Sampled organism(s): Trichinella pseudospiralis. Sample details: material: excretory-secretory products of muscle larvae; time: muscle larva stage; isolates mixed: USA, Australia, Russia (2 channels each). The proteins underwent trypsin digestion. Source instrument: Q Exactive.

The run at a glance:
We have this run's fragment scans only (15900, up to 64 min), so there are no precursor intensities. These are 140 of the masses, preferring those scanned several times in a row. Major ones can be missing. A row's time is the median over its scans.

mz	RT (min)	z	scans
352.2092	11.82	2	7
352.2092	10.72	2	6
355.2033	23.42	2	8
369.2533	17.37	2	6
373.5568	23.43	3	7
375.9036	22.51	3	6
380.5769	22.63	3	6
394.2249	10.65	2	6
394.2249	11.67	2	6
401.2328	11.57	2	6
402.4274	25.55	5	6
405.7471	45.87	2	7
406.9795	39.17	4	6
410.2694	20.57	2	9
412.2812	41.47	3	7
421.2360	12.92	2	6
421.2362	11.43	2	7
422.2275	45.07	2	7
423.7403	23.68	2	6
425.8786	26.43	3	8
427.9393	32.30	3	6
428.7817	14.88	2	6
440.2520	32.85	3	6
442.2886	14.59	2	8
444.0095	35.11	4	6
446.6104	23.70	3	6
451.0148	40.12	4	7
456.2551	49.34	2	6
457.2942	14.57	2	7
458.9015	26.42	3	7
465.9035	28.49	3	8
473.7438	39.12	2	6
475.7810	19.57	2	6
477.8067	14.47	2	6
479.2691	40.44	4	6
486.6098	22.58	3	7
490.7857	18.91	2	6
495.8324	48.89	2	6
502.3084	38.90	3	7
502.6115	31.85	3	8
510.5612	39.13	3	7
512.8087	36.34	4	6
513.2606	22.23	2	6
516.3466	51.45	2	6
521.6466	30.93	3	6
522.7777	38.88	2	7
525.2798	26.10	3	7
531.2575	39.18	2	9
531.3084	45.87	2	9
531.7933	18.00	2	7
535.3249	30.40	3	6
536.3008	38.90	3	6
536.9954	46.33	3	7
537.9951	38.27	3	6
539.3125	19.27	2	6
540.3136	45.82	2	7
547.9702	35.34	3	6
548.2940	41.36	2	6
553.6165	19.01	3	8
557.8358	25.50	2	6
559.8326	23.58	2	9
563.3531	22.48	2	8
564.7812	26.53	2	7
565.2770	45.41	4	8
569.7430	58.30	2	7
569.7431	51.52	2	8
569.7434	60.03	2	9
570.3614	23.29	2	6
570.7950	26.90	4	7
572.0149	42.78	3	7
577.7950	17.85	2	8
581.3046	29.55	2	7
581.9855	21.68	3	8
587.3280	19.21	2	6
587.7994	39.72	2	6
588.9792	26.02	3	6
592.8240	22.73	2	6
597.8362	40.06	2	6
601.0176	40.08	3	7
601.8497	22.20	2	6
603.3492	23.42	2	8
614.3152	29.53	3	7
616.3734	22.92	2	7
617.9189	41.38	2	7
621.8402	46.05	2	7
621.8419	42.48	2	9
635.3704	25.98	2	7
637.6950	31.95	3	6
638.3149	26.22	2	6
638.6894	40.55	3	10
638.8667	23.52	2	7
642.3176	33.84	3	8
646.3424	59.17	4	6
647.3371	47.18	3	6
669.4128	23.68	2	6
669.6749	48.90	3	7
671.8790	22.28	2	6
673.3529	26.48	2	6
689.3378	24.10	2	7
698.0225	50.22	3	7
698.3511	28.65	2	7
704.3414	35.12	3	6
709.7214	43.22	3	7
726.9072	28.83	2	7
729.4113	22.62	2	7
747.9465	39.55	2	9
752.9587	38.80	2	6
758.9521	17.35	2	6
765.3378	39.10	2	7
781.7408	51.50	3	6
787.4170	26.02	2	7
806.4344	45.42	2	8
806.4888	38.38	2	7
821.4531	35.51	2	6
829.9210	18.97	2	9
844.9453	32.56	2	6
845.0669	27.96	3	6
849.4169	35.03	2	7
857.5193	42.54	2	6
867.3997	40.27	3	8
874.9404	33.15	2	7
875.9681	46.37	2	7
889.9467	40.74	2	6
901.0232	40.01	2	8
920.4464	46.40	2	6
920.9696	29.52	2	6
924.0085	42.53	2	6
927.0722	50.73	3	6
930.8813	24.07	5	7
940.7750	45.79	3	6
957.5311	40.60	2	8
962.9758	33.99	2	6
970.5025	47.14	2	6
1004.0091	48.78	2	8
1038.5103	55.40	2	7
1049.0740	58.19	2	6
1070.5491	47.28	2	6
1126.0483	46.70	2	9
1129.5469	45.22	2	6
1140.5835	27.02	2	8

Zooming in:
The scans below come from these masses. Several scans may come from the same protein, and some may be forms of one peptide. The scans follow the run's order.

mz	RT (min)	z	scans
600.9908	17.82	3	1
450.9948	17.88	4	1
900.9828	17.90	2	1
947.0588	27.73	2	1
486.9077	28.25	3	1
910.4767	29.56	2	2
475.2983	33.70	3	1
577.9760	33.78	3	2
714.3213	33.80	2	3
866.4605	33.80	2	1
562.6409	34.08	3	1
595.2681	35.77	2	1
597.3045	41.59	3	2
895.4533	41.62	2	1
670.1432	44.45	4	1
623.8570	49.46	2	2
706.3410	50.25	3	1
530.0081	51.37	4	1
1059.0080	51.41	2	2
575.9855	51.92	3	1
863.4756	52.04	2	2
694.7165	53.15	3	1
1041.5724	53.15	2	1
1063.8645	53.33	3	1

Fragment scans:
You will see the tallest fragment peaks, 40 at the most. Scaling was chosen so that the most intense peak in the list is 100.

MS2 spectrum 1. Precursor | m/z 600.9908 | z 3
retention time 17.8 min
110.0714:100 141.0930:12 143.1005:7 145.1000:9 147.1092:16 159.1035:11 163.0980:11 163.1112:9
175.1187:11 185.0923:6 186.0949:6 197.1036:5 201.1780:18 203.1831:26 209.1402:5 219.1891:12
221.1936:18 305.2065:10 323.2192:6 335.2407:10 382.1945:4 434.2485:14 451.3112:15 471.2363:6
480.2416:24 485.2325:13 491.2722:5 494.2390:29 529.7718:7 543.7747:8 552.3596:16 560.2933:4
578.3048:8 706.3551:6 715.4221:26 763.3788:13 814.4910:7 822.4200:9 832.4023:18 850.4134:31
Peak assignments: y1+ +K[iTRAQ8plex] at 451.3112, y2+ +T at 552.3596, y3+ +Y at 715.4221, y4+ +V at 814.4910, b1+ +[iTRAQ8plex]-E at 434.2485, b2+ +G at 491.2722, b3+ +S at 578.3048, b4+ +Q at 706.3551, b5+ +G at 763.3788, b6+ +S at 850.4134, b7++ +H at 494.2390, b8++ +V at 543.7747, b3-H2O+ at 560.2933, b6-H2O+ at 832.4023, b7-H2O++ at 485.2325, a6+ at 822.4200, imm. H at 110.0714
Candidate: [iTRAQ8plex]-EGSQGSHVYTK[iTRAQ8plex]
Conf.: 99%

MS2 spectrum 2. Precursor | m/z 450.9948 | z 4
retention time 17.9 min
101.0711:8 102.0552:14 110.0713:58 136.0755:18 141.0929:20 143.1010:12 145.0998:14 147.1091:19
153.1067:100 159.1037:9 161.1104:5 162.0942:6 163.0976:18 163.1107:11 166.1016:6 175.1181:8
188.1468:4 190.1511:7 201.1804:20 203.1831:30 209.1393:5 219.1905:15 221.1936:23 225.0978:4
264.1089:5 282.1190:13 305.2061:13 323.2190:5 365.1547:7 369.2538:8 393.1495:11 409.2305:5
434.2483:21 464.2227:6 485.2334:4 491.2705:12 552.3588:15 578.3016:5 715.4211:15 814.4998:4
The same neutral mass as scan 1, in a different charge state and at about the same time. Shared peaks include scan 1's b1+, b2+, b3+, y2+ and y3+.
Peak assignments: y2+ +TK[iTRAQ8plex] at 552.3588, y3+ +Y at 715.4211, b1+ +[iTRAQ8plex]-E at 434.2483, b2+ +G at 491.2705, b3+ +S at 578.3016, b7-H2O++ at 485.2334, imm. Q at 101.0711, imm. E at 102.0552, imm. H at 110.0713, imm. Y at 136.0755, cleaved tag at 305.2061
Candidate: [iTRAQ8plex]-EGSQGSHVYTK[iTRAQ8plex]
Conf.: 99%

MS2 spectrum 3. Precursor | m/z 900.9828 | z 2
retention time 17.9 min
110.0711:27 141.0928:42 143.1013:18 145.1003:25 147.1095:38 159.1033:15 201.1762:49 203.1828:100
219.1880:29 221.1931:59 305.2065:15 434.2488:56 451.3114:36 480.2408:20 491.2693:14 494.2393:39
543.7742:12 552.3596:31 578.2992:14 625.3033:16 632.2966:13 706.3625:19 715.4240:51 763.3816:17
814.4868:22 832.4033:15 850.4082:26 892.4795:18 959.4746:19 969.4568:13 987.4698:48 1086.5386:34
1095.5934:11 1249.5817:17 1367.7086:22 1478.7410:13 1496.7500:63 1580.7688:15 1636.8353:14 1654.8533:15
Same neutral mass as scan 1, in a different charge state and at about the same time. Shared peaks include that scan's b5+, b6+, b7++, b8++, y1+, y2+, y3+ and y4+.
Peak assignments: y1+ +K[iTRAQ8plex] at 451.3114, y2+ +T at 552.3596, y3+ +Y at 715.4240, y4+ +V at 814.4868, y7+ +GSH at 1095.5934, y10+ +GSQ at 1367.7086, b1+ +[iTRAQ8plex]-E at 434.2488, b2+ +G at 491.2693, b3+ +S at 578.2992, b4+ +Q at 706.3625, b5+ +G at 763.3816, b6+ +S at 850.4082, b7+ +H at 987.4698, b7++ at 494.2393, b8+ +V at 1086.5386, b8++ at 543.7742, b9+ +Y at 1249.5817, b9++ at 625.3033, b6-H2O+ at 832.4033, b7-H2O+ at 969.4568, a7+ at 959.4746, parent-NH3++ at 892.4795, imm. H at 110.0711
Candidate: [iTRAQ8plex]-EGSQGSHVYTK[iTRAQ8plex]
Conf.: 99%

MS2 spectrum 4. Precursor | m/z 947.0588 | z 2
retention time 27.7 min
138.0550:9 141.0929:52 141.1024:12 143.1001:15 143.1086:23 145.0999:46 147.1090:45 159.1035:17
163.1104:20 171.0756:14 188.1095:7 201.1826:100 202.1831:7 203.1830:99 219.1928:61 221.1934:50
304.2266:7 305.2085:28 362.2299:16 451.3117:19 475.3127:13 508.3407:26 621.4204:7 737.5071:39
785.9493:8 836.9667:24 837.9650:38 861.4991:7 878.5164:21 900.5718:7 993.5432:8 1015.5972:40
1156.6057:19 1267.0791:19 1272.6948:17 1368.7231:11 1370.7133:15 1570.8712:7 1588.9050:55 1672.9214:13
Peak assignments: y1+ +K[iTRAQ8plex] at 451.3117, y2+ +G at 508.3407, y3+ +L at 621.4204, y5+ +QE at 878.5164, y6+ +D at 993.5432, y7+ +Y at 1156.6057, b1+ +[iTRAQ8plex]-K[iTRAQ8plex] at 737.5071, b2+ +Y at 900.5718, b3+ +D at 1015.5972, b5+ +QE at 1272.6948, y5-NH3+ at 861.4991, cleaved tag at 305.2085
Candidate: [iTRAQ8plex]-K[iTRAQ8plex]YDQELGK[iTRAQ8plex]
Conf.: 99%

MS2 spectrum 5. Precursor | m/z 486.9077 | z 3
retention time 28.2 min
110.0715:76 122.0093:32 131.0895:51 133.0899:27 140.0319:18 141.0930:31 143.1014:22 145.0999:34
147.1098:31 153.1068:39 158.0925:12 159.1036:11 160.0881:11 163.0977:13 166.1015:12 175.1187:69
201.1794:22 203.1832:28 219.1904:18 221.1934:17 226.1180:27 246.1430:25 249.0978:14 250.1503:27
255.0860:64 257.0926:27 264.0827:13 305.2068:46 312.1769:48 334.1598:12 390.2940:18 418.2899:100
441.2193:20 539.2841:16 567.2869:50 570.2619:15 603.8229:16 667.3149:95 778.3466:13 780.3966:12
Peak assignments: y1+ +R at 175.1187, y2+ +H at 312.1769, y3+ +E at 441.2193, y4+ +E at 570.2619, y5+ +P at 667.3149, y5++ at 334.1598, b2+ +[iTRAQ8plex]-IC[Methylthio] at 567.2869, y1-NH3+ at 158.0925, y6-NH3+ at 778.3466, internal PQ at 226.1180, imm. H at 110.0715
Candidate: [iTRAQ8plex]-IC[Methylthio]PQPEEHR
Conf.: 99%

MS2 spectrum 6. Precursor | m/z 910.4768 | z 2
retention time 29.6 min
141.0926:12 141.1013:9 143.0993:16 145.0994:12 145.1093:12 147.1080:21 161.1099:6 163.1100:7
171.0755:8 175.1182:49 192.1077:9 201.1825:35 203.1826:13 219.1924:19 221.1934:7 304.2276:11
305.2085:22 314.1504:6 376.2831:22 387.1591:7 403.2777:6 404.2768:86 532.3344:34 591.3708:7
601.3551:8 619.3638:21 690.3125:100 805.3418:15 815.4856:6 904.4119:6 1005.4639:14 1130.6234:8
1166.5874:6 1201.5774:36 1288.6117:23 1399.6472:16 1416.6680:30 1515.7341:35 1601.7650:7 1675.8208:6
Peak assignments: y1+ +R at 175.1182, y6+ at 690.3125, y7+ +D at 805.3418, y8+ +V at 904.4119, y9+ +T at 1005.4639, y11+ +PV at 1201.5774, y12+ +S at 1288.6117, y13+ +Q at 1416.6680, b1+ +[iTRAQ8plex]-V at 404.2768, b2+ +Q at 532.3344, b3+ +S at 619.3638, b5+ +PV at 815.4856, b8+ +TVD at 1130.6234, y3-NH3+ at 387.1591, y13-NH3+ at 1399.6472, b3-H2O+ at 601.3551, a1+ at 376.2831, a3+ at 591.3708
Candidate: [iTRAQ8plex]-VQSPVTVDGTQNDR
Conf.: 99%

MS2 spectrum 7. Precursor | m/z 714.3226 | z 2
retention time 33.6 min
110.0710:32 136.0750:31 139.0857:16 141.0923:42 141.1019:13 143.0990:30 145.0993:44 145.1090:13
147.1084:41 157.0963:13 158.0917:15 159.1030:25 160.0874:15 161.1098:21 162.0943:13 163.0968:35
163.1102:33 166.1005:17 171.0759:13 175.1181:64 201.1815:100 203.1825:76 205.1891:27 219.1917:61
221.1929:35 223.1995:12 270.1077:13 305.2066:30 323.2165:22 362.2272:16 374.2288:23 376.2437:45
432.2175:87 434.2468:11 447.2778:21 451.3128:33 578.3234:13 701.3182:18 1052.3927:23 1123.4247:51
Peak assignments: y1+ +R at 175.1181, y4+ +AGE at 432.2175, y7+ +PGD at 701.3182, y10+ +AMC[Methylthio] at 1052.3927, b1+ +[iTRAQ8plex]-A at 376.2437, b3+ +AM at 578.3234, y1-NH3+ at 158.0917, internal PGD at 270.1077
Candidate: [iTRAQ8plex]-AAMC[Methylthio]PGDAGER
Conf.: 99%

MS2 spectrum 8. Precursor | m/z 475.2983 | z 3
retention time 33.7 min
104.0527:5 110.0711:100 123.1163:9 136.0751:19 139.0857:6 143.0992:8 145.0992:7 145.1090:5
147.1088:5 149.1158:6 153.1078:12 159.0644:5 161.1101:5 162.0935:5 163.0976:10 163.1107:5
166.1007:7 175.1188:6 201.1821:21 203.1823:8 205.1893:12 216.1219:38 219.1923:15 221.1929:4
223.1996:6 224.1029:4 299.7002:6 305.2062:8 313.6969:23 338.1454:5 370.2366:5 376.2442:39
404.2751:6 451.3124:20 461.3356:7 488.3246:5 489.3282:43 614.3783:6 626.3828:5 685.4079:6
Peak assignments: y1+ +K[iTRAQ8plex] at 451.3124, y3+ +SF at 685.4079, b1+ +[iTRAQ8plex]-A at 376.2442, b2+ +I at 489.3282, b3+ +H at 626.3828, b3++ at 313.6969, b4++ +L at 370.2366, a2+ at 461.3356, imm. H at 110.0711, cleaved tag at 305.2062
Candidate: [iTRAQ8plex]-AIHLSFK[iTRAQ8plex]
Conf.: 80%

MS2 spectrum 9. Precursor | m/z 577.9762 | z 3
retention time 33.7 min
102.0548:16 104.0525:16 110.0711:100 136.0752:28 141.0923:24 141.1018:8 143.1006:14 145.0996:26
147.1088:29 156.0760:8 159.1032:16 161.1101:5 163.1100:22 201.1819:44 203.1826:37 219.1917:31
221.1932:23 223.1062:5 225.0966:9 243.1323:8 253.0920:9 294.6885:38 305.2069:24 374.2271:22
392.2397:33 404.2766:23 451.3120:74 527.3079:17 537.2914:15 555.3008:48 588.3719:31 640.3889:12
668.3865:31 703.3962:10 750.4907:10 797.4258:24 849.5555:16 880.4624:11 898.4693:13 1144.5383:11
Peak assignments: y1+ +K[iTRAQ8plex] at 451.3120, y2+ +H at 588.3719, y2++ at 294.6885, y3+ +N[Deamidated] at 703.3962, b1+ +[iTRAQ8plex]-S at 392.2397, b2+ +Y at 555.3008, b3+ +L at 668.3865, b4+ +E at 797.4258, b5+ +T at 898.4693, b7+ +MN[Deamidated] at 1144.5383, b2-H2O+ at 537.2914, b5-H2O+ at 880.4624, a2+ at 527.3079, a3+ at 640.3889, internal N[Deamidated]H-CO at 225.0966, internal LE at 243.1323, internal N[Deamidated]H at 253.0920, imm. E at 102.0548, imm. M at 104.0525, imm. H at 110.0711, imm. Y at 136.0752, cleaved tag at 305.2069
Candidate: [iTRAQ8plex]-SYLETMN[Deamidated]HK[iTRAQ8plex]
Conf.: 99%

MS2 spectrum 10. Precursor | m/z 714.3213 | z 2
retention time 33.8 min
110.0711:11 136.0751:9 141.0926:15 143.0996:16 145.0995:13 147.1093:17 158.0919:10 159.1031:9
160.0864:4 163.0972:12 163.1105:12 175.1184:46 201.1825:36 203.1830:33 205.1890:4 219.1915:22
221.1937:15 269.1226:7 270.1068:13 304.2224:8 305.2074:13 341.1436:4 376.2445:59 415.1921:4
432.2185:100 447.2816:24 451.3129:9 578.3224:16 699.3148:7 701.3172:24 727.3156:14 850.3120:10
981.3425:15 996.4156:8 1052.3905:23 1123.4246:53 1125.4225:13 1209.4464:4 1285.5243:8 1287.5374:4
The same precursor as scan 7 and at about the same time. Recurring here: that scan's b1+, b3+, y1+, y4+, y7+ and y10+.
Peak assignments: y1+ +R at 175.1184, y4+ +AGE at 432.2185, y7+ +PGD at 701.3172, y8+ +C[Methylthio] at 850.3120, y9+ +M at 981.3425, y10+ +A at 1052.3905, b1+ +[iTRAQ8plex]-A at 376.2445, b2+ +A at 447.2816, b3+ +M at 578.3224, b4+ +C[Methylthio] at 727.3156, b7+ +PGD at 996.4156, y1-NH3+ at 158.0919, y4-NH3+ at 415.1921, internal PGD at 270.1068, internal PGDA at 341.1436, cleaved tag at 305.2074
Candidate: [iTRAQ8plex]-AAMC[Methylthio]PGDAGER
Conf.: 99%

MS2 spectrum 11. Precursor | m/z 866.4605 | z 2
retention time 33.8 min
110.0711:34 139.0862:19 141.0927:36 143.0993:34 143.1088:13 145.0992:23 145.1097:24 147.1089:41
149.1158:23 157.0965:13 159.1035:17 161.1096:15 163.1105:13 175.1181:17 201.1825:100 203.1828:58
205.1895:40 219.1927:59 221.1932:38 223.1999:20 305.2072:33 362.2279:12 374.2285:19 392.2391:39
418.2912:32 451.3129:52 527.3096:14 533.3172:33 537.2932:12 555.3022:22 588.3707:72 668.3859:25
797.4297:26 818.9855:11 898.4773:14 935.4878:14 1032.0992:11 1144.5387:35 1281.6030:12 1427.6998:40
Same neutral mass as scan 9, in a different charge state and at about the same time. Shared peaks include scan 9's b1+, b2+, b3+, b4+, b5+, b7+, y1+ and y2+.
Peak assignments: y1+ +K[iTRAQ8plex] at 451.3129, y2+ +H at 588.3707, y5+ +TMN[Deamidated] at 935.4878, b1+ +[iTRAQ8plex]-S at 392.2391, b2+ +Y at 555.3022, b3+ +L at 668.3859, b4+ +E at 797.4297, b5+ +T at 898.4773, b7+ +MN[Deamidated] at 1144.5387, b8+ +H at 1281.6030, b2-H2O+ at 537.2932, a2+ at 527.3096, imm. H at 110.0711, cleaved tag at 305.2072
Candidate: [iTRAQ8plex]-SYLETMN[Deamidated]HK[iTRAQ8plex]
Conf.: 98%

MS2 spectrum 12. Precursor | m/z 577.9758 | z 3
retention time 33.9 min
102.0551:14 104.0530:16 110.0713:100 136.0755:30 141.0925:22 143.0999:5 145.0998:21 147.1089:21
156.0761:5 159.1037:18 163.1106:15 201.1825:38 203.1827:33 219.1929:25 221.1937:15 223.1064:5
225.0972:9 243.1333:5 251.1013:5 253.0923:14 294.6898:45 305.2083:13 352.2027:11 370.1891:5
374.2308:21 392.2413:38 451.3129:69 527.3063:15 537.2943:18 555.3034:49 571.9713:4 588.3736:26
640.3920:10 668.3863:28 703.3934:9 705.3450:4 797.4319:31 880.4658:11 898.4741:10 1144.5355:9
The same neutral mass as scan 11, in a different charge state and at about the same time. The peaks in common include scan 11's b1+, b2+, b3+, b4+, b5+, b7+, y1+ and y2+.
Peak assignments: y1+ +K[iTRAQ8plex] at 451.3129, y2+ +H at 588.3736, y2++ at 294.6898, y3+ +N[Deamidated] at 703.3934, y3++ at 352.2027, b1+ +[iTRAQ8plex]-S at 392.2413, b2+ +Y at 555.3034, b3+ +L at 668.3863, b4+ +E at 797.4319, b5+ +T at 898.4741, b7+ +MN[Deamidated] at 1144.5355, b2-H2O+ at 537.2943, b5-H2O+ at 880.4658, a2+ at 527.3063, a3+ at 640.3920, parent-H2O+++ at 571.9713, internal N[Deamidated]H-CO at 225.0972, internal LE at 243.1333, internal N[Deamidated]H at 253.0923, imm. E at 102.0551, imm. M at 104.0530, imm. H at 110.0713, imm. Y at 136.0755, cleaved tag at 305.2083
Candidate: [iTRAQ8plex]-SYLETMN[Deamidated]HK[iTRAQ8plex]
Conf.: 99%

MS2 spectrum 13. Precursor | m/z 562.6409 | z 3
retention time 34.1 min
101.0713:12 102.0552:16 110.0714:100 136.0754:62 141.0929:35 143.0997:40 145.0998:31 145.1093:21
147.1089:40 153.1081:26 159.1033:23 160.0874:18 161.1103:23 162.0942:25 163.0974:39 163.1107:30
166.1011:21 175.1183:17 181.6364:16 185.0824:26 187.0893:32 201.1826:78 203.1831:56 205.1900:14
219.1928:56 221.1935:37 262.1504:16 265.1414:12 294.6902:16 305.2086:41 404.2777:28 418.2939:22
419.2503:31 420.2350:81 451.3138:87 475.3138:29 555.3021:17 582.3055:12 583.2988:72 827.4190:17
Peak assignments: y1+ +K[iTRAQ8plex] at 451.3138, y2++ +H at 294.6902, b1+ +[iTRAQ8plex]-D at 420.2350, b2+ +Y at 583.2988, b4+ +PF at 827.4190, a2+ at 555.3021, imm. H at 110.0714, imm. Y at 136.0754, cleaved tag at 305.2086
Candidate: [iTRAQ8plex]-DYPFVDGHK[iTRAQ8plex]
Conf.: 99%

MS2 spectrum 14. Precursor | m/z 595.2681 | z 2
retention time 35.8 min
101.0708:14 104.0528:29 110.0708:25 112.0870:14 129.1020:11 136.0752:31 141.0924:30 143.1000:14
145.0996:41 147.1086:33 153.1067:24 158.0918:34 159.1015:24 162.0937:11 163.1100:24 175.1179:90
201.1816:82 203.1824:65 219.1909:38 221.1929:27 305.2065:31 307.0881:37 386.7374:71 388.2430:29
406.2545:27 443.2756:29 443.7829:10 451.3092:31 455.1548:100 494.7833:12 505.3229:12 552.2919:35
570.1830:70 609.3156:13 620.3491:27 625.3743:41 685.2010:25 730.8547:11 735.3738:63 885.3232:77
Peak assignments: y1+ +R at 175.1179, y3+ +MC[Methylthio] at 455.1548, y4+ +D at 570.1830, y5+ +D at 685.2010, b1+ +[iTRAQ8plex]-T at 406.2545, b2+ +V at 505.3229, b3+ +D at 620.3491, b4+ +D at 735.3738, y1-NH3+ at 158.0918, y2-NH3+ at 307.0881, imm. M at 104.0528, imm. R-NH3 at 112.0870, cleaved tag at 305.2065
Candidate: [iTRAQ8plex]-TVDDMC[Methylthio]R
Conf.: 95%

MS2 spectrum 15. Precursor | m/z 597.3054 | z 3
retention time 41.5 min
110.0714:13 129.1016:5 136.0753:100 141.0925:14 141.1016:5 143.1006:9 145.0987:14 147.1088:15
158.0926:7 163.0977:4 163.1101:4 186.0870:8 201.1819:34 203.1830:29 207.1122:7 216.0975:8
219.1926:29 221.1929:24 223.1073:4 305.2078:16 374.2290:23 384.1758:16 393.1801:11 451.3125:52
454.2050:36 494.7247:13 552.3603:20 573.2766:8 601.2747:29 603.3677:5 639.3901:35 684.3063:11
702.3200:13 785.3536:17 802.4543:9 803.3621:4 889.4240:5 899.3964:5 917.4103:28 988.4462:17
Peak assignments: y1+ +K[iTRAQ8plex] at 451.3125, y2+ +T at 552.3603, y3+ +S at 639.3901, y4+ +Y at 802.4543, b1+ +[iTRAQ8plex]-C[Methylthio] at 454.2050, b2+ +F at 601.2747, b3+ +T at 702.3200, b4+ +T at 803.3621, b5+ +N at 917.4103, b6+ +A at 988.4462, b3-H2O+ at 684.3063, b4-H2O+ at 785.3536, b5-H2O+ at 899.3964, a2+ at 573.2766, internal NA-CO at 158.0926, internal NA at 186.0870, internal TN at 216.0975, imm. Y at 136.0753, cleaved tag at 305.2078
Candidate: [iTRAQ8plex]-C[Methylthio]FTTNAYSTK[iTRAQ8plex]
Conf.: 99%

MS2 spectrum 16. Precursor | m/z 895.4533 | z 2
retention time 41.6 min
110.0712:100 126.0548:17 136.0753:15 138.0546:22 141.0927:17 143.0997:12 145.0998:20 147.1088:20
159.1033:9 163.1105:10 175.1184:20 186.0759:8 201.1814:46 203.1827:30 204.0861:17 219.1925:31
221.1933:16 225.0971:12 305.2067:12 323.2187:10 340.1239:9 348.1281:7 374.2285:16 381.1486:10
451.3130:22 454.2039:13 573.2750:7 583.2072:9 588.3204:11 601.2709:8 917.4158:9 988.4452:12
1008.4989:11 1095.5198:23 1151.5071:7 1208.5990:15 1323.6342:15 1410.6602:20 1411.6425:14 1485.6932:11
Same neutral mass as scan 15, at another charge and at about the same time. Shared peaks include that scan's b1+, b2+, b5+, b6+ and y1+.
Peak assignments: y1+ +K[iTRAQ8plex] at 451.3130, b1+ +[iTRAQ8plex]-C[Methylthio] at 454.2039, b2+ +F at 601.2709, b5+ +TTN at 917.4158, b6+ +A at 988.4452, b7+ +Y at 1151.5071, a2+ at 573.2750, imm. Y at 136.0753
Candidate: [iTRAQ8plex]-C[Methylthio]FTTNAYSTK[iTRAQ8plex]
Conf.: 90%

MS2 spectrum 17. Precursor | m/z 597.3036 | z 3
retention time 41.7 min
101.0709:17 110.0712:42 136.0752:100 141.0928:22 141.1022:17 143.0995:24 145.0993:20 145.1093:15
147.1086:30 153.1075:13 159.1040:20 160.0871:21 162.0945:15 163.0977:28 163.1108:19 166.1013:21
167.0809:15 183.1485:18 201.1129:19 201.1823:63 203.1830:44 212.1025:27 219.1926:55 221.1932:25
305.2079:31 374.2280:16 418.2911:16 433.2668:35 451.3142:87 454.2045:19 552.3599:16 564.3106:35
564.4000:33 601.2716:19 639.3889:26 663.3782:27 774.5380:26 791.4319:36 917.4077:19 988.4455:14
Same neutral mass as scan 16, at another charge and at about the same time. Shared peaks include that scan's b1+, b2+, b5+, b6+ and y1+.
Peak assignments: y1+ +K[iTRAQ8plex] at 451.3142, y2+ +T at 552.3599, y3+ +S at 639.3889, b1+ +[iTRAQ8plex]-C[Methylthio] at 454.2045, b2+ +F at 601.2716, b5+ +TTN at 917.4077, b6+ +A at 988.4455, imm. Y at 136.0752, cleaved tag at 305.2079
Candidate: [iTRAQ8plex]-C[Methylthio]FTTNAYSTK[iTRAQ8plex]
Conf.: 99%

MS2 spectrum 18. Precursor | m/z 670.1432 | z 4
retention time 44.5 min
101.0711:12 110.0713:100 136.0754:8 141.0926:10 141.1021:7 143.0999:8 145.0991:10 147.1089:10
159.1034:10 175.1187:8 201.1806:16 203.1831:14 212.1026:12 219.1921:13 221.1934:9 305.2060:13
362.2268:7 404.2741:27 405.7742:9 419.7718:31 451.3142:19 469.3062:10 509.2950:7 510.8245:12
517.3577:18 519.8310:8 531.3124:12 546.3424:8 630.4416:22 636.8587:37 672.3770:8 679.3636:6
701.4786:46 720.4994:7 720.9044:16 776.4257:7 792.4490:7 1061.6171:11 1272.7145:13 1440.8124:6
Peak assignments: y1+ +R at 175.1187, y3+ +LK[iTRAQ8plex] at 720.4994, y6+ +PED at 1061.6171, y6++ at 531.3124, y8+ +PN at 1272.7145, y8++ at 636.8587, y9++ +A at 672.3770, y10+ +P at 1440.8124, y10++ at 720.9044, b1+ +[iTRAQ8plex]-V at 404.2741, b2+ +I at 517.3577, b3+ +L at 630.4416, b4+ +A at 701.4786, b5++ +H at 419.7718, b6++ +V at 469.3062, b7++ +T at 519.8310, y11-NH3++ at 776.4257, b7-H2O++ at 510.8245, b8-H2O++ at 546.3424, internal PN at 212.1026, imm. Q at 101.0711, imm. H at 110.0713
Candidate: [iTRAQ8plex]-VILAHVTAQPAPNPEDLK[iTRAQ8plex]R
Conf.: 99%

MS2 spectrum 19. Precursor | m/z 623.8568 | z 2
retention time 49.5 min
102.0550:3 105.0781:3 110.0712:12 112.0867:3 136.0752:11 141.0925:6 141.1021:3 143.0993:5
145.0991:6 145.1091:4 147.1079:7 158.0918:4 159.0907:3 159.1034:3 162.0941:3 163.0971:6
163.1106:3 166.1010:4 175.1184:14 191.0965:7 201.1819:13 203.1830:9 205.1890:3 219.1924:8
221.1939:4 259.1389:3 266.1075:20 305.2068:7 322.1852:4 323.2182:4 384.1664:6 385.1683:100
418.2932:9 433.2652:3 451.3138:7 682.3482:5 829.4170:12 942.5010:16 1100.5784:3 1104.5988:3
Peak assignments: y1+ +R at 175.1184, y6+ at 682.3482, y7+ +F at 829.4170, b1+ +[iTRAQ8plex]-I at 418.2932, y1-NH3+ at 158.0918, y2-NH3+ at 259.1389, imm. R-NH3 at 112.0867
Candidate: [iTRAQ8plex]-IFTTGFTR
Conf.: 60%

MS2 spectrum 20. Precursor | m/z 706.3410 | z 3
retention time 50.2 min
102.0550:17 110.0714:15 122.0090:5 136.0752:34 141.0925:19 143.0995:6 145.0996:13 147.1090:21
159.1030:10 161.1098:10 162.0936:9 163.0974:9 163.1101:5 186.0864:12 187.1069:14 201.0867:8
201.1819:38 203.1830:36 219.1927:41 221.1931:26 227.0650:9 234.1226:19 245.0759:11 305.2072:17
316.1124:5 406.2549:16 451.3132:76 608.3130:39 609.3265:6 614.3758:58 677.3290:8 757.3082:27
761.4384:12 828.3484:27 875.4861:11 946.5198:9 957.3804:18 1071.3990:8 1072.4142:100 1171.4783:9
Peak assignments: y1+ +K[iTRAQ8plex] at 451.3132, y2+ +Y at 614.3758, y3+ +F at 761.4384, y4+ +N at 875.4861, y5+ +A at 946.5198, b1+ +[iTRAQ8plex]-T at 406.2549, b3+ +SD at 608.3130, b4+ +C[Methylthio] at 757.3082, b5+ +A at 828.3484, b6+ +E at 957.3804, b7+ +D at 1072.4142, b8+ +V at 1171.4783, internal AN at 186.0864, internal AE at 201.0867, internal ED-H2O at 227.0650, internal ED at 245.0759, internal AED at 316.1124, imm. E at 102.0550, imm. Y at 136.0752, cleaved tag at 305.2072
Candidate: [iTRAQ8plex]-TSDC[Methylthio]AEDVANFYK[iTRAQ8plex]
Conf.: 99%

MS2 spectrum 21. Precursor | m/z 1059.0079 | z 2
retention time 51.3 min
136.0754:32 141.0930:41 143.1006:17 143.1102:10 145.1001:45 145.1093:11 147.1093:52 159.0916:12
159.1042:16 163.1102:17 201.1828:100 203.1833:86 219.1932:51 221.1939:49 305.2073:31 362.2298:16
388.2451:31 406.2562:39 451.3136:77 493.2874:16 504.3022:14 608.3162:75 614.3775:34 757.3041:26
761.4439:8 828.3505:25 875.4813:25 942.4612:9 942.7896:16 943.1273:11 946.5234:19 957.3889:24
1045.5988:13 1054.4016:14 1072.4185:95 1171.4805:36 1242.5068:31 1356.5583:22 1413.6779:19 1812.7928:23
The same neutral mass as scan 20, at another charge. The peaks in common include scan 20's b6+, b7+, b8+, y1+, y2+, y3+, y4+ and y5+.
Peak assignments: y1+ +K[iTRAQ8plex] at 451.3136, y2+ +Y at 614.3775, y3+ +F at 761.4439, y4+ +N at 875.4813, y5+ +A at 946.5234, y6+ +V at 1045.5988, b1+ +[iTRAQ8plex]-T at 406.2562, b2+ +S at 493.2874, b3+ +D at 608.3162, b4+ +C[Methylthio] at 757.3041, b5+ +A at 828.3505, b6+ +E at 957.3889, b7+ +D at 1072.4185, b8+ +V at 1171.4805, b9+ +A at 1242.5068, b10+ +N at 1356.5583, b7-H2O+ at 1054.4016, imm. Y at 136.0754, cleaved tag at 305.2073
Candidate: [iTRAQ8plex]-TSDC[Methylthio]AEDVANFYK[iTRAQ8plex]
Conf.: 99%

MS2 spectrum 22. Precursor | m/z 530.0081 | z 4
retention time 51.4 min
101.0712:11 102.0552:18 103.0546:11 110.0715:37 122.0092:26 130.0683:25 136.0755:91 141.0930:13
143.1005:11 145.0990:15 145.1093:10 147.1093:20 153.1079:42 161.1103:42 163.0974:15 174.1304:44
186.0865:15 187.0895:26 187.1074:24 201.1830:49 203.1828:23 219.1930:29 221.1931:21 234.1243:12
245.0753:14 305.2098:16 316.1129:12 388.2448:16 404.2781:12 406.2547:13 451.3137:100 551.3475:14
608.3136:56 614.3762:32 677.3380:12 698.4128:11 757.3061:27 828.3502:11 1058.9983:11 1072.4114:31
Same neutral mass as scan 21, in a different charge state and at about the same time. Shared peaks include scan 21's b1+, b3+, b4+, b5+, b7+, y1+ and y2+.
Peak assignments: y1+ +K[iTRAQ8plex] at 451.3137, y2+ +Y at 614.3762, b1+ +[iTRAQ8plex]-T at 406.2547, b3+ +SD at 608.3136, b4+ +C[Methylthio] at 757.3061, b5+ +A at 828.3502, b7+ +ED at 1072.4114, parent++ at 1058.9983, internal AED at 316.1129, imm. E at 102.0552, imm. Y at 136.0755, cleaved tag at 305.2098
Candidate: [iTRAQ8plex]-TSDC[Methylthio]AEDVANFYK[iTRAQ8plex]
Conf.: 99%

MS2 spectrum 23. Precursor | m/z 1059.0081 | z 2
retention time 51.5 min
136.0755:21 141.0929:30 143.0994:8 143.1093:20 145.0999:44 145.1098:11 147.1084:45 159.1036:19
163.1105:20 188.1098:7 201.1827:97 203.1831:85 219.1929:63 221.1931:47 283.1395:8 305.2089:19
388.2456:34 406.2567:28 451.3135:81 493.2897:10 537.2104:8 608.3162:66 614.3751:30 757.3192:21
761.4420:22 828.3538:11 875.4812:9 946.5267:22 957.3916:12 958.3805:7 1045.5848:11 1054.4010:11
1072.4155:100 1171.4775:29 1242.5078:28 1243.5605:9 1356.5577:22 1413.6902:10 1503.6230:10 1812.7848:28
Same precursor as scan 21 and at about the same time. Recurring here: scan 21's b9+, b10+, y1+, y2+, y3+, y4+, y5+ and y6+.
Peak assignments: y1+ +K[iTRAQ8plex] at 451.3135, y2+ +Y at 614.3751, y3+ +F at 761.4420, y4+ +N at 875.4812, y5+ +A at 946.5267, y6+ +V at 1045.5848, b1+ +[iTRAQ8plex]-T at 406.2567, b2+ +S at 493.2897, b3+ +D at 608.3162, b4+ +C[Methylthio] at 757.3192, b5+ +A at 828.3538, b6+ +E at 957.3916, b7+ +D at 1072.4155, b8+ +V at 1171.4775, b9+ +A at 1242.5078, b10+ +N at 1356.5577, b11+ +F at 1503.6230, b7-H2O+ at 1054.4010, imm. Y at 136.0755, cleaved tag at 305.2089
Candidate: [iTRAQ8plex]-TSDC[Methylthio]AEDVANFYK[iTRAQ8plex]
Conf.: 99%

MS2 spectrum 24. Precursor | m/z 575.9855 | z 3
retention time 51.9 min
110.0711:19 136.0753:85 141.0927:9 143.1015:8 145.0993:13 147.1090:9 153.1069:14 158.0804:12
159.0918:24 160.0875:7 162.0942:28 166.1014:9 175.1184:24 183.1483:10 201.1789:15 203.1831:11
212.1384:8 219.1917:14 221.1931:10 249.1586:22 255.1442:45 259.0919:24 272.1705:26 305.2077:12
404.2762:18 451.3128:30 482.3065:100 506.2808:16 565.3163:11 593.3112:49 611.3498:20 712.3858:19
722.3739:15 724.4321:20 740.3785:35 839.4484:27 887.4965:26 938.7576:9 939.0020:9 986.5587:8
Peak assignments: y1+ +R at 175.1184, y2+ +P at 272.1705, y4+ +PL at 482.3065, y5+ +E at 611.3498, y6+ +L at 724.4321, y7+ +Y at 887.4965, y8+ +V at 986.5587, b2+ +[iTRAQ8plex]-SN at 506.2808, b3+ +S at 593.3112, b4+ +F at 740.3785, b5+ +V at 839.4484, y2-NH3+ at 255.1442, b4-H2O+ at 722.3739, a3+ at 565.3163, a4+ at 712.3858, imm. Y at 136.0753
Candidate: [iTRAQ8plex]-SNSFVYLEPLPR
Conf.: 99%

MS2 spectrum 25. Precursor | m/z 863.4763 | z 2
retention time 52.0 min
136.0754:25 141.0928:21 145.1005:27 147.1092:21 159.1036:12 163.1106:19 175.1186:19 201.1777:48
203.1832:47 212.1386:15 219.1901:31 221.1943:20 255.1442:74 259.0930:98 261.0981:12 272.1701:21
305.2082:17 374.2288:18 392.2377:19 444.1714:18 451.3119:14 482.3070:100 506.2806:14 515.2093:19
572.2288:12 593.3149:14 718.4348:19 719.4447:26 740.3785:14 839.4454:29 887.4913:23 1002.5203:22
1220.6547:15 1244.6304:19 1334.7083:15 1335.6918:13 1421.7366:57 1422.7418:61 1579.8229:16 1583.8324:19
Same neutral mass as scan 24, in a different charge state and at about the same time. The peaks in common include scan 24's b2+, b3+, b4+, b5+, y1+, y2+, y4+ and y7+.
Peak assignments: y1+ +R at 175.1186, y2+ +P at 272.1701, y4+ +PL at 482.3070, y7+ +YLE at 887.4913, y10+ +SFV at 1220.6547, y11+ +N at 1334.7083, b1+ +[iTRAQ8plex]-S at 392.2377, b2+ +N at 506.2806, b3+ +S at 593.3149, b4+ +F at 740.3785, b5+ +V at 839.4454, b6+ +Y at 1002.5203, b8+ +LE at 1244.6304, y2-NH3+ at 255.1442, imm. Y at 136.0754, cleaved tag at 305.2082
Candidate: [iTRAQ8plex]-SNSFVYLEPLPR
Conf.: 99%

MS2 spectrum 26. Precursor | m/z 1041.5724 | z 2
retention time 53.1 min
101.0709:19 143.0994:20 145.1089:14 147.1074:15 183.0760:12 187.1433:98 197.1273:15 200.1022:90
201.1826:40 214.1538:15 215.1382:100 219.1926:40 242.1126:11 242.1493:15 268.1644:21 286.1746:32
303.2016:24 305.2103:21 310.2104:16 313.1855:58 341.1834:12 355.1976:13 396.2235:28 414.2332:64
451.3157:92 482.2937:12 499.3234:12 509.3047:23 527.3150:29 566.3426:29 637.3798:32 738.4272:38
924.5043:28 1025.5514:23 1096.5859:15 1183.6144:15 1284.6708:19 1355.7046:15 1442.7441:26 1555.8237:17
Peak assignments: y1+ +K[iTRAQ8plex] at 451.3157, y2+ +D at 566.3426, y3+ +A at 637.3798, y4+ +T at 738.4272, y5+ +W at 924.5043, y6+ +T at 1025.5514, y7+ +A at 1096.5859, y8+ +S at 1183.6144, y9+ +T at 1284.6708, y10+ +A at 1355.7046, y11+ +S at 1442.7441, y12+ +I at 1555.8237, b2+ +TI at 215.1382, b3+ +A at 286.1746, b4+ +Q at 414.2332, b5+ +I at 527.3150, b2-H2O+ at 197.1273, b3-H2O+ at 268.1644, b4-H2O+ at 396.2235, b5-H2O+ at 509.3047, a2+ at 187.1433, a5+ at 499.3234, internal AQ at 200.1022, internal QI-CO at 214.1538, internal QI at 242.1493, internal IAQ at 313.1855, imm. Q at 101.0709, cleaved tag at 305.2103
Candidate: TIAQIISATSATWTADK[iTRAQ8plex]
Conf.: 99%

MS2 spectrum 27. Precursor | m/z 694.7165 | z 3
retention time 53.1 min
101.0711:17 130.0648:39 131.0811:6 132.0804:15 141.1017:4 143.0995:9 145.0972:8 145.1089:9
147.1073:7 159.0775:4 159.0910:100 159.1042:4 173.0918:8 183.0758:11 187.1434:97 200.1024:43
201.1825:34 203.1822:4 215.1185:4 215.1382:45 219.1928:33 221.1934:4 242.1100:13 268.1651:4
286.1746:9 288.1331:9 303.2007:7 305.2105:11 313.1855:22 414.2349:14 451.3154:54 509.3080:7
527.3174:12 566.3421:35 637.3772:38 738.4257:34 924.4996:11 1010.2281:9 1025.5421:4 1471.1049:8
Same neutral mass as scan 26, at another charge and at about the same time. Recurring here: scan 26's b4+, b5+, y1+, y2+, y3+, y4+, y5+ and y6+.
Peak assignments: y1+ +K[iTRAQ8plex] at 451.3154, y2+ +D at 566.3421, y3+ +A at 637.3772, y4+ +T at 738.4257, y5+ +W at 924.4996, y6+ +T at 1025.5421, b2+ +TI at 215.1382, b3+ +A at 286.1746, b4+ +Q at 414.2349, b5+ +I at 527.3174, b3-H2O+ at 268.1651, b5-H2O+ at 509.3080, a2+ at 187.1434, internal SA-CO at 131.0811, internal AT-CO at 145.0972, internal SA at 159.0775, internal AT at 173.0918, internal AQ at 200.1024, internal TW at 288.1331, internal IAQ at 313.1855, imm. Q at 101.0711, imm. W at 159.0910, cleaved tag at 305.2105
Candidate: TIAQIISATSATWTADK[iTRAQ8plex]
Conf.: 99%

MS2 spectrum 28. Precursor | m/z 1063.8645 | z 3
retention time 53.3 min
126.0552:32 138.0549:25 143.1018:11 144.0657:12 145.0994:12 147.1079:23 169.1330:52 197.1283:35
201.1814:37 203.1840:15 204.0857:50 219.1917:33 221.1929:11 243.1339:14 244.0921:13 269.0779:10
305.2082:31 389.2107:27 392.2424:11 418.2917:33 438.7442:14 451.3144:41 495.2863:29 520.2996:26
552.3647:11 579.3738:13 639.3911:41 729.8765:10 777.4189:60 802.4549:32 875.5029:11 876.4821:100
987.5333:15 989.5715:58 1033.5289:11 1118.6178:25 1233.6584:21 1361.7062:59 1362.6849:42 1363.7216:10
Relative to scan 15, this peptide measures about 1399.68 Da heavier. The peaks in common include that scan's y1+, y2+, y3+ and y4+.
Peak assignments: y1+ +K[iTRAQ8plex] at 451.3144, y2+ +T at 552.3647, y3+ +S at 639.3911, y4+ +Y at 802.4549, y6+ +NA at 987.5333, b1+ +[iTRAQ8plex]-S at 392.2424, b2+ +Q at 520.2996, b4+ +WA at 777.4189, b5+ +V at 876.4821, b6+ +I at 989.5715, b7+ +E at 1118.6178, b8+ +D at 1233.6584, b9+ +Q at 1361.7062, internal PV-CO at 169.1330, internal PV at 197.1283, internal IE at 243.1339, internal DQ at 244.0921, cleaved tag at 305.2082
Candidate: [iTRAQ8plex]-SQWAVIEDQPVFC[Methylthio]FTTNAYSTK[iTRAQ8plex]
Conf.: 99%

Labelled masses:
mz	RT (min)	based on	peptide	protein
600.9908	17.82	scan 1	[iTRAQ8plex]-EGSQGSHVYTK[iTRAQ8plex]	A2M of Bos taurus, a contaminant
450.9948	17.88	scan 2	[iTRAQ8plex]-EGSQGSHVYTK[iTRAQ8plex]	A2M of Bos taurus, a contaminant
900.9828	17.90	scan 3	[iTRAQ8plex]-EGSQGSHVYTK[iTRAQ8plex]	A2M of Bos taurus, a contaminant
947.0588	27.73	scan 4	[iTRAQ8plex]-K[iTRAQ8plex]YDQELGK[iTRAQ8plex]	Uncharacterized protein (A0A0V1J1E3)
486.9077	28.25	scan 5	[iTRAQ8plex]-IC[Methylthio]PQPEEHR	A2M of Bos taurus, a contaminant
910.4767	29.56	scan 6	[iTRAQ8plex]-VQSPVTVDGTQNDR	Deoxyribonuclease-2-alpha (A0A0V0YLI2)
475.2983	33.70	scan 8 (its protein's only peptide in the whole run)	[iTRAQ8plex]-AIHLSFK[iTRAQ8plex] (uncertain)	Uncharacterized protein (A0A0V1HI94), if the peptide is right (rests on one peptide)
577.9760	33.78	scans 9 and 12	[iTRAQ8plex]-SYLETMN[Deamidated]HK[iTRAQ8plex]	Uncharacterized protein (A0A0V1J1E3)
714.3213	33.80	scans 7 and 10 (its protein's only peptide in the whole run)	[iTRAQ8plex]-AAMC[Methylthio]PGDAGER	wrt-1 (rests on one peptide)
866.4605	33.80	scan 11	[iTRAQ8plex]-SYLETMN[Deamidated]HK[iTRAQ8plex]	Uncharacterized protein (A0A0V1J1E3)
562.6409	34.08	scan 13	[iTRAQ8plex]-DYPFVDGHK[iTRAQ8plex]	cor-1
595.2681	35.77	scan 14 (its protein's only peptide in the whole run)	[iTRAQ8plex]-TVDDMC[Methylthio]R	HSPB1 (rests on one peptide)
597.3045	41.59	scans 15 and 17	[iTRAQ8plex]-C[Methylthio]FTTNAYSTK[iTRAQ8plex]	Deoxyribonuclease-2-alpha (A0A0V0YLI2)
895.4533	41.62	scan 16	[iTRAQ8plex]-C[Methylthio]FTTNAYSTK[iTRAQ8plex]	Deoxyribonuclease-2-alpha (A0A0V0YLI2)
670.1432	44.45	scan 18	[iTRAQ8plex]-VILAHVTAQPAPNPEDLK[iTRAQ8plex]R	A2M of Bos taurus, a contaminant
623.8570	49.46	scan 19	[iTRAQ8plex]-IFTTGFTR (uncertain)	cor-1, if the peptide is right
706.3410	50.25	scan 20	[iTRAQ8plex]-TSDC[Methylthio]AEDVANFYK[iTRAQ8plex]	Uncharacterized protein (A0A0V1J1E3)
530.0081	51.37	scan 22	[iTRAQ8plex]-TSDC[Methylthio]AEDVANFYK[iTRAQ8plex]	Uncharacterized protein (A0A0V1J1E3)
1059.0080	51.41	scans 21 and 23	[iTRAQ8plex]-TSDC[Methylthio]AEDVANFYK[iTRAQ8plex]	Uncharacterized protein (A0A0V1J1E3)
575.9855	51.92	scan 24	[iTRAQ8plex]-SNSFVYLEPLPR	A2M of Bos taurus, a contaminant
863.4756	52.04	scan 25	[iTRAQ8plex]-SNSFVYLEPLPR	A2M of Bos taurus, a contaminant
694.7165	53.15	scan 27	TIAQIISATSATWTADK[iTRAQ8plex]	Deoxyribonuclease-2-alpha (A0A0V0YLI2)
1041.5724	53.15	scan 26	TIAQIISATSATWTADK[iTRAQ8plex]	Deoxyribonuclease-2-alpha (A0A0V0YLI2)
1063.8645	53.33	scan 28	[iTRAQ8plex]-SQWAVIEDQPVFC[Methylthio]FTTNAYSTK[iTRAQ8plex]	Deoxyribonuclease-2-alpha (A0A0V0YLI2)

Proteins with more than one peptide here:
- Scans 1, 2, 3, 5, 18, 24 and 25: 4 peptides of Alpha-2-macroglobulin (A2M, Q7SIH1, Bos taurus), a common contaminant. These scans cover residues 455-466, 690-698, 1174-1184 and 1249-1267 of its 1510 residues.
- Scans 4, 9, 11, 12, 20, 21, 22 and 23: 3 peptides of Uncharacterized protein (T4B_13426, A0A0V1J1E3). These scans cover residues 30-42, 47-54 and 298-306 of its 326 residues.
- Scans 6, 15, 16, 17, 26, 27 and 28: 4 peptides of Deoxyribonuclease-2-alpha (T4E_8358, A0A0V0YLI2). These scans cover residues 244-257, 262-283 and 312-328 of its 378 residues.